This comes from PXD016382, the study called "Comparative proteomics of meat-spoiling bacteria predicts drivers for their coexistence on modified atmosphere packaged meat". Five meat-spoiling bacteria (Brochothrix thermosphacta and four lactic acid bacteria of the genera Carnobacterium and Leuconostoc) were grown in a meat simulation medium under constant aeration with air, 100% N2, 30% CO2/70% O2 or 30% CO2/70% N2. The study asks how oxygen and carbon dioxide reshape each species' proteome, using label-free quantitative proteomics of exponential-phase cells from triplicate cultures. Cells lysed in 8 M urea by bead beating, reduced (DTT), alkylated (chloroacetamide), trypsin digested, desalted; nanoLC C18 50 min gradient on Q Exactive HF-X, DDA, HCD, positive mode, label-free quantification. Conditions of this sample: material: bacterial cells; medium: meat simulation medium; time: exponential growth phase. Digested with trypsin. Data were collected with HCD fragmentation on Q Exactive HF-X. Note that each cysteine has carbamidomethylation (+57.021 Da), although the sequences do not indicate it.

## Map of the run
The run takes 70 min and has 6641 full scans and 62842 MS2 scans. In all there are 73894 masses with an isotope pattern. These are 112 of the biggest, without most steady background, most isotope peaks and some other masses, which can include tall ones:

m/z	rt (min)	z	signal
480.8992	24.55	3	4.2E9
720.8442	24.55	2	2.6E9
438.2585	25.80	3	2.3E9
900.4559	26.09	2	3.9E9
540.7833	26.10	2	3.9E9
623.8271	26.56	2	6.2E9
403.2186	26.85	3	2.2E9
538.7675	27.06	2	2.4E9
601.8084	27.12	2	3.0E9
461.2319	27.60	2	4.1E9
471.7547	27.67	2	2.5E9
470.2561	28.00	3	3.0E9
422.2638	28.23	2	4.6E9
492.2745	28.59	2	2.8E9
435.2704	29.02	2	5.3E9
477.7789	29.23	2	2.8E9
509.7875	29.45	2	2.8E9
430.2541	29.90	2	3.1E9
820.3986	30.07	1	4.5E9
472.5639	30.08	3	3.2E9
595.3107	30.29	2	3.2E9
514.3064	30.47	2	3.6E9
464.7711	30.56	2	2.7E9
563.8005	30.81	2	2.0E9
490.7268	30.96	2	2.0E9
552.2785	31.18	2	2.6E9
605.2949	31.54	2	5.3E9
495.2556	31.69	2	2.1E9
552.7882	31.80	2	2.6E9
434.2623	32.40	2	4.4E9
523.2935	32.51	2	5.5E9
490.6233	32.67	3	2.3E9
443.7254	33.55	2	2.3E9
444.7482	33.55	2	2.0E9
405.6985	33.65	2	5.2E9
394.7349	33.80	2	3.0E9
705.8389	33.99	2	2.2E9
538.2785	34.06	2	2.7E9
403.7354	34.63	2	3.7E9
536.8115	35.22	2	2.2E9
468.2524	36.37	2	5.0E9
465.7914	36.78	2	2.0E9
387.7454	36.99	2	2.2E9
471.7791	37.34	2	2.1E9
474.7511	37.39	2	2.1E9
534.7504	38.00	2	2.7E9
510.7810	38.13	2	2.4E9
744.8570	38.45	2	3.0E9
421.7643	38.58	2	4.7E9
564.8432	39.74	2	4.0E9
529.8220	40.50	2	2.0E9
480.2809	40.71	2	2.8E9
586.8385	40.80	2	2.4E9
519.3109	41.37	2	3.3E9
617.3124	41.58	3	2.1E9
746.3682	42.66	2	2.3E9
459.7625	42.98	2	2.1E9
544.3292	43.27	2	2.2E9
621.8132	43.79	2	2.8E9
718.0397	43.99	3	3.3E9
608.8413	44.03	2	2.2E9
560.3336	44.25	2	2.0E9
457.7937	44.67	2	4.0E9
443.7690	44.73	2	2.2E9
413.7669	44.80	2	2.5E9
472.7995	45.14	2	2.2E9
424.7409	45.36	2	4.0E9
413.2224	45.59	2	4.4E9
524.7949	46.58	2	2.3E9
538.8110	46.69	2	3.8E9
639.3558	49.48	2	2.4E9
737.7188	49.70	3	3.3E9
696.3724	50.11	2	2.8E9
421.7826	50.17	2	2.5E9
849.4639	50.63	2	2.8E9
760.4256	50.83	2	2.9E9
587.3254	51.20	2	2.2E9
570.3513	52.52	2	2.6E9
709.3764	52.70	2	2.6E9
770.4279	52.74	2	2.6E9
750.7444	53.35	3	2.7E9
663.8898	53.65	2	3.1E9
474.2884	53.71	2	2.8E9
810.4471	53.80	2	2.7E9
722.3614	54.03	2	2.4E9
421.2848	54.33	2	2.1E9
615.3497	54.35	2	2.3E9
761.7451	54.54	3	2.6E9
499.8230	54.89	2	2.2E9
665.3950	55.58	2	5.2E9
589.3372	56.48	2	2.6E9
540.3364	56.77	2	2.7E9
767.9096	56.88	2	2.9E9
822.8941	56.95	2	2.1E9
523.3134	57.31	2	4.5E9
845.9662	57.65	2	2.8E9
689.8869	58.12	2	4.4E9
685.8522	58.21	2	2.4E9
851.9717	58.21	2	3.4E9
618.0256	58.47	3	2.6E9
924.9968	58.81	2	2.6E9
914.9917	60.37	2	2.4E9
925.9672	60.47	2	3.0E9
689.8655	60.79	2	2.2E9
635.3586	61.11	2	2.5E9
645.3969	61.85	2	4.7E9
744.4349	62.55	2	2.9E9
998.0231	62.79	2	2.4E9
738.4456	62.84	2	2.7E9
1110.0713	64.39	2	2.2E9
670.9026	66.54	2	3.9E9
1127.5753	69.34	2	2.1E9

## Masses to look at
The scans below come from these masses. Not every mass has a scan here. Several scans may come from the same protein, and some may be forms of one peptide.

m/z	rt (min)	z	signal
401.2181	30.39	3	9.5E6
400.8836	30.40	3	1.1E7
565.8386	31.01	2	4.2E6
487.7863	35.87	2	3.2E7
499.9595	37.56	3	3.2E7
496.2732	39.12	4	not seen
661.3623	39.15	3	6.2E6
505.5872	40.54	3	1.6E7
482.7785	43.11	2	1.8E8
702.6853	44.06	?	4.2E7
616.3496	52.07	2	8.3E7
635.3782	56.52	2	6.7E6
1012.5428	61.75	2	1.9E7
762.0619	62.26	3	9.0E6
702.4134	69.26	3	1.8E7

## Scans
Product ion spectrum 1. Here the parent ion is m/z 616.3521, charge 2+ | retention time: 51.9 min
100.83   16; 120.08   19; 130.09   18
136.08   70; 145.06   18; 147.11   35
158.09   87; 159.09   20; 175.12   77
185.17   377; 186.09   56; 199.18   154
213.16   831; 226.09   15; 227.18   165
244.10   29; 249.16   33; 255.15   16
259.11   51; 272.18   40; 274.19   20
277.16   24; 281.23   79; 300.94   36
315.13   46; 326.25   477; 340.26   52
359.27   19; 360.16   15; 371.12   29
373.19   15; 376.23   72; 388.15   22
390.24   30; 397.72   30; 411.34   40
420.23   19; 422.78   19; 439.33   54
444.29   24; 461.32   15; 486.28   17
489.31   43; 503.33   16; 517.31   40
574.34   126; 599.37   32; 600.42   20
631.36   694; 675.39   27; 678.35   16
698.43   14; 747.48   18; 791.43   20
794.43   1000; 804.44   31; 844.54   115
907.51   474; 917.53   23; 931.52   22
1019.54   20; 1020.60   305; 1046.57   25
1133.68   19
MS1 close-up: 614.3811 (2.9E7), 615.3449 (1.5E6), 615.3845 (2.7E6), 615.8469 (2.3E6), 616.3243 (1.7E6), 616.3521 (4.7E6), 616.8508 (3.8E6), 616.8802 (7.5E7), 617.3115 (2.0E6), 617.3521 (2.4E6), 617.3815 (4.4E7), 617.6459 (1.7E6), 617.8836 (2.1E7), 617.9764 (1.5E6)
Ranked matches:
1. SGNEPFGAILVK	75%
Ion assignments: y8 = 844.54, b3 = 259.11, y1 = 147.11, b4-NH3 = 371.12, b4 = 388.15, y6 = 600.42, y8(2+) = 422.78, y3 = 359.27, Imm-F = 120.08, y1-NH3 = 130.09, y7 = 747.48, b2 = 145.06, a4 = 360.16
Apparently also in the isolation window: VLILYGGGSVVR, charge 2, m/z 616.88; its peaks: y1 = 175.12, b2 = 213.16, y2 = 274.19, b3 = 326.25, b4 = 439.33, y5 = 517.31, y6 = 574.34, y7 = 631.36, y8 = 794.43, y9 = 907.51, y10 = 1020.60, y11 = 1133.68

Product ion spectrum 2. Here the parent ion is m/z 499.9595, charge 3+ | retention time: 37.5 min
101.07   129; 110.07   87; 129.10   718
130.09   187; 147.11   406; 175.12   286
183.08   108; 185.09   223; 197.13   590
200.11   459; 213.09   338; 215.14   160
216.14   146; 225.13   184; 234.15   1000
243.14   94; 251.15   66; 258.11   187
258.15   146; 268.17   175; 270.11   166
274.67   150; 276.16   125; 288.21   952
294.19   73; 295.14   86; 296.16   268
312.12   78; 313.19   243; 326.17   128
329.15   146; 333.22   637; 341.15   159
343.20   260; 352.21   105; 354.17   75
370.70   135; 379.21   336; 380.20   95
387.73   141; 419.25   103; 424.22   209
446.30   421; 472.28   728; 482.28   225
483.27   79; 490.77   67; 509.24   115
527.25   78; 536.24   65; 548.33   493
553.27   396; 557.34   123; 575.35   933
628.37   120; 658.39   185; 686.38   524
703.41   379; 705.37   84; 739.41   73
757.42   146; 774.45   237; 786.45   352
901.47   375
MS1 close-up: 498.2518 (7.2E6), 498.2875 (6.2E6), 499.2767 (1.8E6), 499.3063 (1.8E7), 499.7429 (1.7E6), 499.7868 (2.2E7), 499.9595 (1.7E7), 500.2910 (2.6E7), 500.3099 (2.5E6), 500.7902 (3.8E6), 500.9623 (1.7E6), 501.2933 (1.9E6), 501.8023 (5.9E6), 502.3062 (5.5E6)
Ranked matches:
1. LEHLETVKPLYR	90%
Ion assignments: y4 = 548.33, y1 = 175.12, b2-H2O = 225.13, a2 = 215.14, y4(2+) = 274.67, y10(2+) = 628.37, y10(3+) = 419.25, b3 = 380.20, b2 = 243.14, Imm-H = 110.07, b6-H2O = 705.37

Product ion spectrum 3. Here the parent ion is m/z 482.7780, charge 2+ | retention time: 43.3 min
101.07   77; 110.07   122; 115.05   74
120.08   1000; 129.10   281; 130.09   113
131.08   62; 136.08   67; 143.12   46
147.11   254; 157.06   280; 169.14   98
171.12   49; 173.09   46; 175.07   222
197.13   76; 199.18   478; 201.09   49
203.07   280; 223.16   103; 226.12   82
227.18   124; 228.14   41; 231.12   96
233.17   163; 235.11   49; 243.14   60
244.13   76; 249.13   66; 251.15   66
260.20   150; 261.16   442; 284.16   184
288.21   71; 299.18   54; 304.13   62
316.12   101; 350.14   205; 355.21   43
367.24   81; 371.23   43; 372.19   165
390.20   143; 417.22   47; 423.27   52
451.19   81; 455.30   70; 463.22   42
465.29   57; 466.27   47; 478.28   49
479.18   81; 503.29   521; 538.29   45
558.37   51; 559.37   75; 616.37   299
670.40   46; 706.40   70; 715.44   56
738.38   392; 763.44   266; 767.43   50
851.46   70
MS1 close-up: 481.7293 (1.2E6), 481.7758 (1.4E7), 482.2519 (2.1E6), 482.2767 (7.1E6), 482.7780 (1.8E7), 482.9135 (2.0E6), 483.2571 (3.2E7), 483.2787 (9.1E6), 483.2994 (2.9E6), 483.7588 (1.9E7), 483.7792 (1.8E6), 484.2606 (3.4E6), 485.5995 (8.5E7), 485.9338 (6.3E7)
Ranked matches:
1. LIAEDYIK	99%
Ion assignments: a2 = 199.18, y6 = 738.38, y1-H2O = 129.10, y1 = 147.11, y2 = 260.20, b2 = 227.18, y1-NH3 = 130.09, internal-AED = 316.12, internal-AEDY = 479.18, y7 = 851.46, Imm-Y = 136.08, y3 = 423.27, y4 = 538.29
Apparently also in the isolation window: SDFLLENK, charge 2, m/z 483.26; its peaks: b2 = 203.07, y2 = 261.16, b3 = 350.14, y3 = 390.20, b4 = 463.22, y4 = 503.29, y5 = 616.37, y6 = 763.44

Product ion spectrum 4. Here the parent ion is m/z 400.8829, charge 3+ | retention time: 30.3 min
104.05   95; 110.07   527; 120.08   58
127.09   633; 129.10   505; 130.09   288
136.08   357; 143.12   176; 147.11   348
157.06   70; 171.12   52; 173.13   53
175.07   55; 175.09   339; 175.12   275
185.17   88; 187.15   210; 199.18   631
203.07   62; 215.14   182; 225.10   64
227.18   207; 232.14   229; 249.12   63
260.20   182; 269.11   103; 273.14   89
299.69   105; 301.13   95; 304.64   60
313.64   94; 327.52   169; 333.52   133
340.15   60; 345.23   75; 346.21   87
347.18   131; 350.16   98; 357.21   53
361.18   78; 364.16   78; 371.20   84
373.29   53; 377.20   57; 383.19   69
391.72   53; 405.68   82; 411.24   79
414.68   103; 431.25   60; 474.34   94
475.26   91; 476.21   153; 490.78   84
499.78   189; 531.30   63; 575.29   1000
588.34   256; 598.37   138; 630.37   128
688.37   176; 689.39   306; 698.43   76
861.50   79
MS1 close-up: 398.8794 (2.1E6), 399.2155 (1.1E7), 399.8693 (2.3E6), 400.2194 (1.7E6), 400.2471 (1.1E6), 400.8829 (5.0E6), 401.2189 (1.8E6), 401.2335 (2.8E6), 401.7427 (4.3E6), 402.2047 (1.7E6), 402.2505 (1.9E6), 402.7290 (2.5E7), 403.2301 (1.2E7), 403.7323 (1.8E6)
Ranked matches:
1. AMHYSHTLLK	99%
Ion assignments: Imm-H = 110.07, y1-H2O = 129.10, Imm-Y = 136.08, y1 = 147.11, a2 = 175.09, y1-NH3 = 130.09, y3(2+) = 187.15, y8(2+) = 499.78, y2 = 260.20, y8(3+) = 333.52, b7(2+) = 414.68, Imm-M = 104.05, y4 = 474.34, y8-H2O(2+) = 490.78, b7-H2O(2+) = 405.68, y7 = 861.50, b6(2+) = 364.16, y6 = 698.43, b3 = 340.15, y7(2+) = 431.25, y9(3+) = 377.20, y3 = 373.29

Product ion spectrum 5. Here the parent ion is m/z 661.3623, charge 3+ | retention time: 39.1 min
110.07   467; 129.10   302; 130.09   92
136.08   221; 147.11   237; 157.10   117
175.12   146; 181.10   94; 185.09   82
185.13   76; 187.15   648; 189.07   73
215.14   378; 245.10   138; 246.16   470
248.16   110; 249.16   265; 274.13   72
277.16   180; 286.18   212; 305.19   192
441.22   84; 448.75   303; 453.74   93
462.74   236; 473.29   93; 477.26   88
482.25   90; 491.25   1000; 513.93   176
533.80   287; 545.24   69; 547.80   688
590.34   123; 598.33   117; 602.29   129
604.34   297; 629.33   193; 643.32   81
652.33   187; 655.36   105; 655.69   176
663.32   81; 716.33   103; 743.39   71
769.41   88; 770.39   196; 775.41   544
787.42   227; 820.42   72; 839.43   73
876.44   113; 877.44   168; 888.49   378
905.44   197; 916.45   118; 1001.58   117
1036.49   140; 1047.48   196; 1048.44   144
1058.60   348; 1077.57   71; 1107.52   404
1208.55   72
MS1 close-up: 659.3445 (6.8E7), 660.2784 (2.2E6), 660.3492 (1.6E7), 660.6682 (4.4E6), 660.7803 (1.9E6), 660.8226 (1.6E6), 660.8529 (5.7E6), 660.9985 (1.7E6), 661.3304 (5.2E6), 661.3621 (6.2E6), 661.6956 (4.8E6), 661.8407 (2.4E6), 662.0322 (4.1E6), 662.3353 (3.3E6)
Ranked matches:
1. SPFRPTTHGLILNNEGTK	99%
Ion assignments: b9(2+) = 491.25, b10(2+) = 547.80, y7 = 775.41, Imm-H = 110.07, y8 = 888.49, y10 = 1058.60, y1-H2O = 129.10, b11(2+) = 604.34, y1 = 147.11, b8(2+) = 462.74, b7 = 787.42, b7-NH3 = 770.39, y3 = 305.19, precursor-NH3(3+) = 655.69, a2 = 157.10, y9 = 1001.58, y11(2+) = 598.33, y2 = 248.16, precursor-H2O(3+) = 655.36, b8-H2O(2+) = 453.74, y1-NH3 = 130.09, b9-H2O(2+) = 482.25, b7-H2O = 769.41, b2 = 185.09, b10-NH3 = 1077.57
Apparently also in the isolation window: TIAMESTDGLQR, charge 2, m/z 661.33; its peaks: y1 = 175.12, b2 = 215.14, b3 = 286.18, y4 = 473.29, y8 = 905.44, y9 = 1036.49, y10 = 1107.52

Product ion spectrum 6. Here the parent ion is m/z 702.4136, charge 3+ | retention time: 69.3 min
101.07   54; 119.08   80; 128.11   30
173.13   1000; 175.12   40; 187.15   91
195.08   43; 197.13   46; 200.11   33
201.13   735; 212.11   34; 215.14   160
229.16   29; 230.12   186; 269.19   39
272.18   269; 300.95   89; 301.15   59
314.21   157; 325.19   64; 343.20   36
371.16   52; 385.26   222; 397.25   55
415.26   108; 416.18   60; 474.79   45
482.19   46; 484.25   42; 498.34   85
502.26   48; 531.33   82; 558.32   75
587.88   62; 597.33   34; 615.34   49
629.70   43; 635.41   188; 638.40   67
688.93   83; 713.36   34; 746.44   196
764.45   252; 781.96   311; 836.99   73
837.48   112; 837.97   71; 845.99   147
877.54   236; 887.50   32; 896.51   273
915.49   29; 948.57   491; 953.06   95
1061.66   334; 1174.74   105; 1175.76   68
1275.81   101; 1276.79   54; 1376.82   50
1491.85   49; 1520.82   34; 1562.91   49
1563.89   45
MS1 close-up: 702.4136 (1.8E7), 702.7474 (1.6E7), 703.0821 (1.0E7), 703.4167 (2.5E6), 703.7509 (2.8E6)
Ranked matches:
1. SIITQADTTLLAIEHILPR	99%
Ion assignments: a2 = 173.13, b2 = 201.13, y8 = 948.57, y9 = 1061.66, y14(2+) = 781.96, y16(2+) = 896.51, y2 = 272.18, y6 = 764.45, y7 = 877.54, y3 = 385.26, y13(2+) = 746.44, y5 = 635.41, internal-TQ = 230.12, internal-IT = 215.14, b3 = 314.21, y15(2+) = 845.99, y15-NH3(2+) = 837.48, b4 = 415.26, y10 = 1174.74, y11 = 1275.81, y17(2+) = 953.06, internal-IT-CO = 187.15, y4 = 498.34, y12(2+) = 688.93, y9(2+) = 531.33, y15-H2O(2+) = 836.99, y11(2+) = 638.40, internal-ITQ-H2O = 325.19, y10(2+) = 587.88, internal-TQAD = 416.18, internal-TQA = 301.15, b4-H2O = 397.25, Imm-Q = 101.07, y13 = 1491.85, y14 = 1562.91, internal-IT-H2O = 197.13, y8(2+) = 474.79, y1 = 175.12, internal-ITQ = 343.20, b6-NH3 = 597.33, internal-TQ-H2O = 212.11, internal-QA = 200.11, y16-H2O(2+) = 887.50

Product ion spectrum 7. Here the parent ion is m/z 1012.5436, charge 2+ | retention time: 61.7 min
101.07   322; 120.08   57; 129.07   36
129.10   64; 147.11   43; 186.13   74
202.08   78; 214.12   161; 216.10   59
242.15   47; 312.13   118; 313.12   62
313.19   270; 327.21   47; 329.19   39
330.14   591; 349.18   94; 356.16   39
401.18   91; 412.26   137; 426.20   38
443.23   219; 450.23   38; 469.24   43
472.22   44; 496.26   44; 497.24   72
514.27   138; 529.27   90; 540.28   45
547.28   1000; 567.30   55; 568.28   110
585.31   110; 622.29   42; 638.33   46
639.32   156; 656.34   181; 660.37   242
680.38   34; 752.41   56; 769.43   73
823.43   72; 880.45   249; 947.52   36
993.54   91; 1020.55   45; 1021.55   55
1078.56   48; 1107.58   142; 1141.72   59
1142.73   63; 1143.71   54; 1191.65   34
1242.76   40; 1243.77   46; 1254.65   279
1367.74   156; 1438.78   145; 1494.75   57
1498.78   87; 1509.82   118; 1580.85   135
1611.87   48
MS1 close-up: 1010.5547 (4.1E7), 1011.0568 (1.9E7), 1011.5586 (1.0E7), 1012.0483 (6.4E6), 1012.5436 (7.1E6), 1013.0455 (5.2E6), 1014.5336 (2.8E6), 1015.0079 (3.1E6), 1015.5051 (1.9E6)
Ranked matches:
1. NSQIAAAIFNLGYLPTSDK with an M+1 precursor	99%
Ion assignments: y5 = 547.28, b3 = 330.14, Imm-Q = 101.07, y11 = 1254.65, internal-QIA = 313.19, y8 = 880.45, y6 = 660.37, b4 = 443.23, b7 = 656.34, internal-AAA = 214.12, b7-NH3 = 639.32, y12 = 1367.74, y13 = 1438.78, y10 = 1107.58, b5 = 514.27, y15 = 1580.85, y14 = 1509.82, b3-H2O = 312.13, b6-NH3 = 568.28, b6 = 585.31, y3 = 349.18, y9 = 993.54, y5-H2O = 529.27, b2 = 202.08, b8 = 769.43, b5-NH3 = 497.24, y7 = 823.43, y1-H2O = 129.10, b3-NH3 = 313.12, internal-SQ = 216.10, Imm-F = 120.08, b8-NH3 = 752.41, b6-H2O = 567.30, internal-IAAA = 327.21, internal-QI = 242.15, b7-H2O = 638.33, b5-H2O = 496.26, y1 = 147.11, internal-SQI = 329.19, b4-NH3 = 426.20, y4 = 450.23

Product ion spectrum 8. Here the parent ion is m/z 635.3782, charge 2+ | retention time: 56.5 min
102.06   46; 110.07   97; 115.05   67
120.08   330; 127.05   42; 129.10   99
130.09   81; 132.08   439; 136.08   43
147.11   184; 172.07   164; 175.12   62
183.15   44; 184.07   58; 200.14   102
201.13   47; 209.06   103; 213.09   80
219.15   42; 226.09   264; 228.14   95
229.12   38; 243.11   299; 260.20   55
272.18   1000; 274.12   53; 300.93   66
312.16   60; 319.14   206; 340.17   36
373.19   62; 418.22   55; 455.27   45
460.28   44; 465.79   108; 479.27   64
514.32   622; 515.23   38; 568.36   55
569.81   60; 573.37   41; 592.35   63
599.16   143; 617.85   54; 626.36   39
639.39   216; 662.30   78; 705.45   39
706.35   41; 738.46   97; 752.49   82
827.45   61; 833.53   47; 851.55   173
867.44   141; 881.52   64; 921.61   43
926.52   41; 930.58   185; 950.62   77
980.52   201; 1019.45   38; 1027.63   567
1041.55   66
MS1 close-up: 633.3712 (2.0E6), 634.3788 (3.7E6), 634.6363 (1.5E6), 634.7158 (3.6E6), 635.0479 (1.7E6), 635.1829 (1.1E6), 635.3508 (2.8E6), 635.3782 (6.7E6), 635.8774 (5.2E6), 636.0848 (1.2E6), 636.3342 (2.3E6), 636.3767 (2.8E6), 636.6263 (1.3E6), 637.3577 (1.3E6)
Ranked matches:
1. NQPPFLLAIEK	90%
Ion assignments: y9(2+) = 514.32, y9 = 1027.63, Imm-F = 120.08, b2 = 243.11, b2-NH3 = 226.09, internal-PPFLLA = 639.39, y8 = 930.58, y1 = 147.11, y8(2+) = 465.79, y1-H2O = 129.10, y1-NH3 = 130.09, internal-PPFLL = 568.36, y7 = 833.53, Imm-E = 102.06, internal-PPFL = 455.27, y4 = 460.28, y5 = 573.37, b3 = 340.17

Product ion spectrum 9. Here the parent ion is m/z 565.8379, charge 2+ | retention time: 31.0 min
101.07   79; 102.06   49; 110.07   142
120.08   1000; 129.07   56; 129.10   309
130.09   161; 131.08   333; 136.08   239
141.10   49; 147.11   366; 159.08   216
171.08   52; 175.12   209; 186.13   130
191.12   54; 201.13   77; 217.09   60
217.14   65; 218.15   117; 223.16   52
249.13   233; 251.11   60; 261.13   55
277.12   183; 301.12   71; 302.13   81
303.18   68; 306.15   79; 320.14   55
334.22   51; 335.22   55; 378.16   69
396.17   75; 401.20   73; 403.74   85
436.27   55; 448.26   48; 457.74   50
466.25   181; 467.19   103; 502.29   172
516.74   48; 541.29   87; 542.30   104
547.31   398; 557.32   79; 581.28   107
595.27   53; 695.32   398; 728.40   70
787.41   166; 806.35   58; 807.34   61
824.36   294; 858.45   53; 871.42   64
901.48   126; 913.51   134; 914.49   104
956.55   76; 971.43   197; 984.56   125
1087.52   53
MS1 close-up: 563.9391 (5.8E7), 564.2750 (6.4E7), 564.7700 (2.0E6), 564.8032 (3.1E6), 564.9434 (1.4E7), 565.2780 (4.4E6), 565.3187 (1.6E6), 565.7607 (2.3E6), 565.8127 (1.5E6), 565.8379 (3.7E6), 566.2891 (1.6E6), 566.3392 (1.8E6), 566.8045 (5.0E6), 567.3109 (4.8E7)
Ranked matches:
1. RALELASTAAK	35%
Ion assignments: y1 = 147.11, y1-NH3 = 130.09, b9 = 913.51, b10 = 984.56, y2 = 218.15, precursor-NH3(2+) = 557.32, y2-NH3 = 201.13, y10-H2O = 956.55, b9-H2O(2+) = 448.26

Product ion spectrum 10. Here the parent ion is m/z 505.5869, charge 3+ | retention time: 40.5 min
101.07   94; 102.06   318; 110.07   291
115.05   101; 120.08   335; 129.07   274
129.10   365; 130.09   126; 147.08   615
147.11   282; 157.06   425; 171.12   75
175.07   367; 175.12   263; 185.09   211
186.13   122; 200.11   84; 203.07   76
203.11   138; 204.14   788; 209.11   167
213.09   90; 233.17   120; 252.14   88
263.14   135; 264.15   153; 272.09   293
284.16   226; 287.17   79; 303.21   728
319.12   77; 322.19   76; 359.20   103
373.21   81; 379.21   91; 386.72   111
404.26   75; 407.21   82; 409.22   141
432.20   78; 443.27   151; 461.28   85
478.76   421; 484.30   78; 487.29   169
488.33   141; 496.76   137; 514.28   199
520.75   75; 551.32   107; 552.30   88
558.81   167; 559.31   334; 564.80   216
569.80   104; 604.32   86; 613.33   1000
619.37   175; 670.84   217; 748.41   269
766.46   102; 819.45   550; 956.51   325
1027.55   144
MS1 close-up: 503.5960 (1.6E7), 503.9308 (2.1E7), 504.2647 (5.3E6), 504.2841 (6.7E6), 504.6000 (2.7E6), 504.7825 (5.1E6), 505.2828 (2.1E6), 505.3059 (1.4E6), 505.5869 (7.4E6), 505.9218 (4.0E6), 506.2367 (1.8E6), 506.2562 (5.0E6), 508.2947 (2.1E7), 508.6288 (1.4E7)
Ranked matches:
1. SSDPTAHAEMSLIR	99%
Ion assignments: y11(2+) = 613.33, a2 = 147.08, y7 = 819.45, b2-H2O = 157.06, y8(2+) = 478.76, b2 = 175.07, y8 = 956.51, Imm-E = 102.06, b3-H2O = 272.09, Imm-H = 110.07, y6 = 748.41, y1 = 175.12, y12(2+) = 670.84, y10(2+) = 564.80, internal-DP-CO = 185.09, y9(2+) = 514.28, y5 = 619.37, internal-AH = 209.11, y9 = 1027.55, y4 = 488.33, y11(3+) = 409.22, internal-DP = 213.09, y11-H2O(2+) = 604.32, internal-PTAH = 407.21, internal-SD = 203.07

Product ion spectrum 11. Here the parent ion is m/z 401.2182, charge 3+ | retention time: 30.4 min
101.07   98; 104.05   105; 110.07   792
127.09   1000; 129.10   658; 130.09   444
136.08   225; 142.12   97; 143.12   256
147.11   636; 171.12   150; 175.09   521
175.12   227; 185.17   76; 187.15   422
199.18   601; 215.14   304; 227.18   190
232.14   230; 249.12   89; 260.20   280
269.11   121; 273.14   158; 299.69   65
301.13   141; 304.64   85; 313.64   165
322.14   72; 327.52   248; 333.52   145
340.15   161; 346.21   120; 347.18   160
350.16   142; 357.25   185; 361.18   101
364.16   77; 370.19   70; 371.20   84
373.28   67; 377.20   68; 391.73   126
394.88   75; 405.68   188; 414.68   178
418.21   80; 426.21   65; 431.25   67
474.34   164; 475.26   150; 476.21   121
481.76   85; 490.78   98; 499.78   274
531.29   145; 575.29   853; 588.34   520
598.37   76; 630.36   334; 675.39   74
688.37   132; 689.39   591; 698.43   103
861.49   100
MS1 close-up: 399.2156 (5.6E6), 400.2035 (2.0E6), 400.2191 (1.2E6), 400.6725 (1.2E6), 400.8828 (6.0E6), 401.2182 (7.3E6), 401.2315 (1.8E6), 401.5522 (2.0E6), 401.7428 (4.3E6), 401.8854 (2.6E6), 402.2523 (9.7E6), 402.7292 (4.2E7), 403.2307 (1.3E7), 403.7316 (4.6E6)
Ranked matches:
1. AMHYSHTLLK with an M+1 precursor	99%
Ion assignments: Imm-H = 110.07, y1-H2O = 129.10, y1 = 147.11, a2 = 175.09, y1-NH3 = 130.09, y3(2+) = 187.15, y2 = 260.20, y8(2+) = 499.78, Imm-Y = 136.08, b7-H2O(2+) = 405.68, b7(2+) = 414.68, y4 = 474.34, b3 = 340.15, y8(3+) = 333.52, Imm-M = 104.05, y6 = 698.43, y7 = 861.49, y8-H2O(2+) = 490.78, b6(2+) = 364.16, precursor-H2O(3+) = 394.88, b3-H2O = 322.14, y9(3+) = 377.20, y3 = 373.28, y7(2+) = 431.25

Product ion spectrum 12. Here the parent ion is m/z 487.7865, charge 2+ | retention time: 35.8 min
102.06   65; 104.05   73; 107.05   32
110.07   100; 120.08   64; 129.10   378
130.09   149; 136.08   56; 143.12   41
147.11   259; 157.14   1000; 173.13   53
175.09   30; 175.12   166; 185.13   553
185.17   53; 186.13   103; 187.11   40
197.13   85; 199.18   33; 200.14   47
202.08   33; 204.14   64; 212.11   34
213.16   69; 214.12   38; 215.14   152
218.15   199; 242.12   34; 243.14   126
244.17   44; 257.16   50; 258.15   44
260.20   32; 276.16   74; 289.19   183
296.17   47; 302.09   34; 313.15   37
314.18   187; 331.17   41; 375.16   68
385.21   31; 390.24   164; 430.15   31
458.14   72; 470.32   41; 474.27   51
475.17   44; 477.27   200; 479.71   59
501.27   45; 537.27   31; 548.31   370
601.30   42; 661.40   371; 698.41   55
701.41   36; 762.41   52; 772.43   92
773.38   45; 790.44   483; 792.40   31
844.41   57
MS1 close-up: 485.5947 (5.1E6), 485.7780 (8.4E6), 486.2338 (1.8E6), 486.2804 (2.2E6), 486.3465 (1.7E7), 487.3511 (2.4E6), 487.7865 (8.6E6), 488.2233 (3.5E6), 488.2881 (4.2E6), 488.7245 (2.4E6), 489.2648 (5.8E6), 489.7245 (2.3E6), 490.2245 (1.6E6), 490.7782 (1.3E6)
Ranked matches:
1. ALELASTAAK	99%
Ion assignments: a2 = 157.14, b2 = 185.13, y8 = 790.44, y1-H2O = 129.10, y7 = 661.40, y6 = 548.31, y1 = 147.11, y5 = 477.27, y2 = 218.15, b3 = 314.18, y3 = 289.19, y4 = 390.24, internal-LE-CO = 215.14, y1-NH3 = 130.09, internal-LE = 243.14, y8-H2O = 772.43, Imm-E = 102.06, y2-H2O = 200.14, b3-H2O = 296.17, internal-ASTA = 331.17

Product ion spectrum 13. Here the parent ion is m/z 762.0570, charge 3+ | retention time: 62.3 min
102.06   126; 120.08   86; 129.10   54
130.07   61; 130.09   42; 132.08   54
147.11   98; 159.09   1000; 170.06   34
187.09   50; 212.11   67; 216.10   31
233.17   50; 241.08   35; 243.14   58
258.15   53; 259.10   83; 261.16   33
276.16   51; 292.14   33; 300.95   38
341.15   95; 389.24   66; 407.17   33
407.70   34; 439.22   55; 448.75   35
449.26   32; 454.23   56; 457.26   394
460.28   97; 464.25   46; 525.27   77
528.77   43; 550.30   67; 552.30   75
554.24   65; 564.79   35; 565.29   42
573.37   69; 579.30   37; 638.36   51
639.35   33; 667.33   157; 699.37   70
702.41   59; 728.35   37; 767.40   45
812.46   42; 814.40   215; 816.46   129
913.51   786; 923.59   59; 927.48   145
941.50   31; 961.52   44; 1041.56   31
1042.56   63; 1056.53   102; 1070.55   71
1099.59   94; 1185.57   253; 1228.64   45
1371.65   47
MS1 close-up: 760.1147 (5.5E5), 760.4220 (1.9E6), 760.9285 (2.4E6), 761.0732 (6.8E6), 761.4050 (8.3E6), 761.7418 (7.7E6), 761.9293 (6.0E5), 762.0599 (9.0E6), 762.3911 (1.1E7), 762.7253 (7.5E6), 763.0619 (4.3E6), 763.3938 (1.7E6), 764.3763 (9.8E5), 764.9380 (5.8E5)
Ranked matches:
1. DPGHFIFIEEWPNELALEK	99%
Ion assignments: Imm-W = 159.09, y8 = 913.51, y8(2+) = 457.26, b10 = 1185.57, b7 = 814.40, b6 = 667.33, b8 = 927.48, y7 = 816.46, Imm-E = 102.06, b9 = 1056.53, y1 = 147.11, y4 = 460.28, internal-PNE = 341.15, y9 = 1099.59, Imm-F = 120.08, internal-EE = 259.10, internal-PNELA = 525.27, internal-PGHFI = 552.30, internal-PGHFIF = 699.37, y5 = 573.37, y9(2+) = 550.30, internal-PN = 212.11, y3 = 389.24, b5 = 554.24, y6 = 702.41, internal-IE = 243.14, internal-PNEL = 454.23, internal-PGHF = 439.22, y1-H2O = 129.10, y2-H2O = 258.15, internal-PNELAL = 638.36, y2 = 276.16, internal-FI-CO = 233.17, b11 = 1371.65, b8(2+) = 464.25, y10 = 1228.64, b9(2+) = 528.77, y1-NH3 = 130.09, y8-NH3(2+) = 448.75, internal-EE-H2O = 241.08, b7(2+) = 407.70, internal-PGH = 292.14, internal-FI = 261.16, b4 = 407.17

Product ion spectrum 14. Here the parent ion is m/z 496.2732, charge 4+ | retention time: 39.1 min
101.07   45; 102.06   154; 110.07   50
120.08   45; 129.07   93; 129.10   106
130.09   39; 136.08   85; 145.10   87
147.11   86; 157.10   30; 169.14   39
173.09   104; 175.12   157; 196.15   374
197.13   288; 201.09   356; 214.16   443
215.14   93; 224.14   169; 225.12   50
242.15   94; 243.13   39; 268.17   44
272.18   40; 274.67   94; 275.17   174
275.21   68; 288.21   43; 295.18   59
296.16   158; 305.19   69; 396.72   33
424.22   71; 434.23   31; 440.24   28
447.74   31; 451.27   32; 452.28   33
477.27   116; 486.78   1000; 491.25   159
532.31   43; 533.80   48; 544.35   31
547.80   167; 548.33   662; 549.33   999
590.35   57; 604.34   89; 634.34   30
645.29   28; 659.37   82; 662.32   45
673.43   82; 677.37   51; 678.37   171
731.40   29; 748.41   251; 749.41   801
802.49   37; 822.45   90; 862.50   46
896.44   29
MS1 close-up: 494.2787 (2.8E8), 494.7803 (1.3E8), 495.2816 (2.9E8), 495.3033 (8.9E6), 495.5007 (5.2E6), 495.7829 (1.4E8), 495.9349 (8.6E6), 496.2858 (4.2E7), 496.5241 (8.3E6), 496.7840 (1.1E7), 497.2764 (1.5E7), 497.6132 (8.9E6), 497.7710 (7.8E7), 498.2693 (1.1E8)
The same neutral mass as scan 5, at another charge and at about the same time. The peaks in common include scan 5's b9(2+), b10(2+), b11(2+), y1 and y3.
Ranked matches:
1. SPFRPTTHGLILNNEGTK	90%
Ion assignments: b10(2+) = 547.80, b9(2+) = 491.25, Imm-E = 102.06, y1-H2O = 129.10, b11(2+) = 604.34, y1 = 147.11, y3 = 305.19, Imm-H = 110.07, Imm-F = 120.08, y6 = 662.32, y1-NH3 = 130.09, y4 = 434.23, a2 = 157.10, y6-NH3 = 645.29

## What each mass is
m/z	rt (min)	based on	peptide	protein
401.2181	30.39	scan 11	AMHYSHTLLK with an M+1 precursor	Class I SAM-dependent methyltransferase (A0AAW9KD34)
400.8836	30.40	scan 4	AMHYSHTLLK	Class I SAM-dependent methyltransferase (A0AAW9KD34)
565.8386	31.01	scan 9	RALELASTAAK (only a guess)	Nucleoside deaminase (A0AAW9JUK0), if the peptide is right
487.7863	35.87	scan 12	ALELASTAAK	Nucleoside deaminase (A0AAW9JUK0)
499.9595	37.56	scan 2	LEHLETVKPLYR	Quinol monooxygenase (A0AAW9JKY6)
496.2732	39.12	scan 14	SPFRPTTHGLILNNEGTK	Nucleoside deaminase (A0AAW9JUK0)
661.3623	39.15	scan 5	SPFRPTTHGLILNNEGTK	Nucleoside deaminase (A0AAW9JUK0)
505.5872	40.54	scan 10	SSDPTAHAEMSLIR	Nucleoside deaminase (A0AAW9JUK0)
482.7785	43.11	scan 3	LIAEDYIK	Quinol monooxygenase (A0AAW9JKY6)
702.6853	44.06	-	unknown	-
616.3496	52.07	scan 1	SGNEPFGAILVK (uncertain)	Nucleoside deaminase (A0AAW9JUK0), if the peptide is right
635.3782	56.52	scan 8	NQPPFLLAIEK	Class I SAM-dependent methyltransferase (A0AAW9KD34)
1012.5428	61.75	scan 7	NSQIAAAIFNLGYLPTSDK with an M+1 precursor	Class I SAM-dependent methyltransferase (A0AAW9KD34)
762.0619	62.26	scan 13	DPGHFIFIEEWPNELALEK	Quinol monooxygenase (A0AAW9JKY6)
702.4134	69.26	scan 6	SIITQADTTLLAIEHILPR	Class I SAM-dependent methyltransferase (A0AAW9KD34)

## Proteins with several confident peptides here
- Scans 2, 3 and 13: 3 peptides of Quinol monooxygenase (RAK27_00880, A0AAW9JKY6). These scans cover residues 4-23 and 46-64 of its 96 residues.
- Scans 4, 6, 7, 8 and 11: 4 peptides of Class I SAM-dependent methyltransferase (RAK27_15310, A0AAW9KD34). These scans cover residues 5-14, 90-127 and 176-186 of its 187 residues.
- Scans 5, 10, 12 and 14: 3 peptides of Nucleoside deaminase (RAK27_11455, A0AAW9JUK0). These scans cover residues 11-20, 47-60 and 126-143 of its 149 residues. Scans 1 and 9 may belong here too.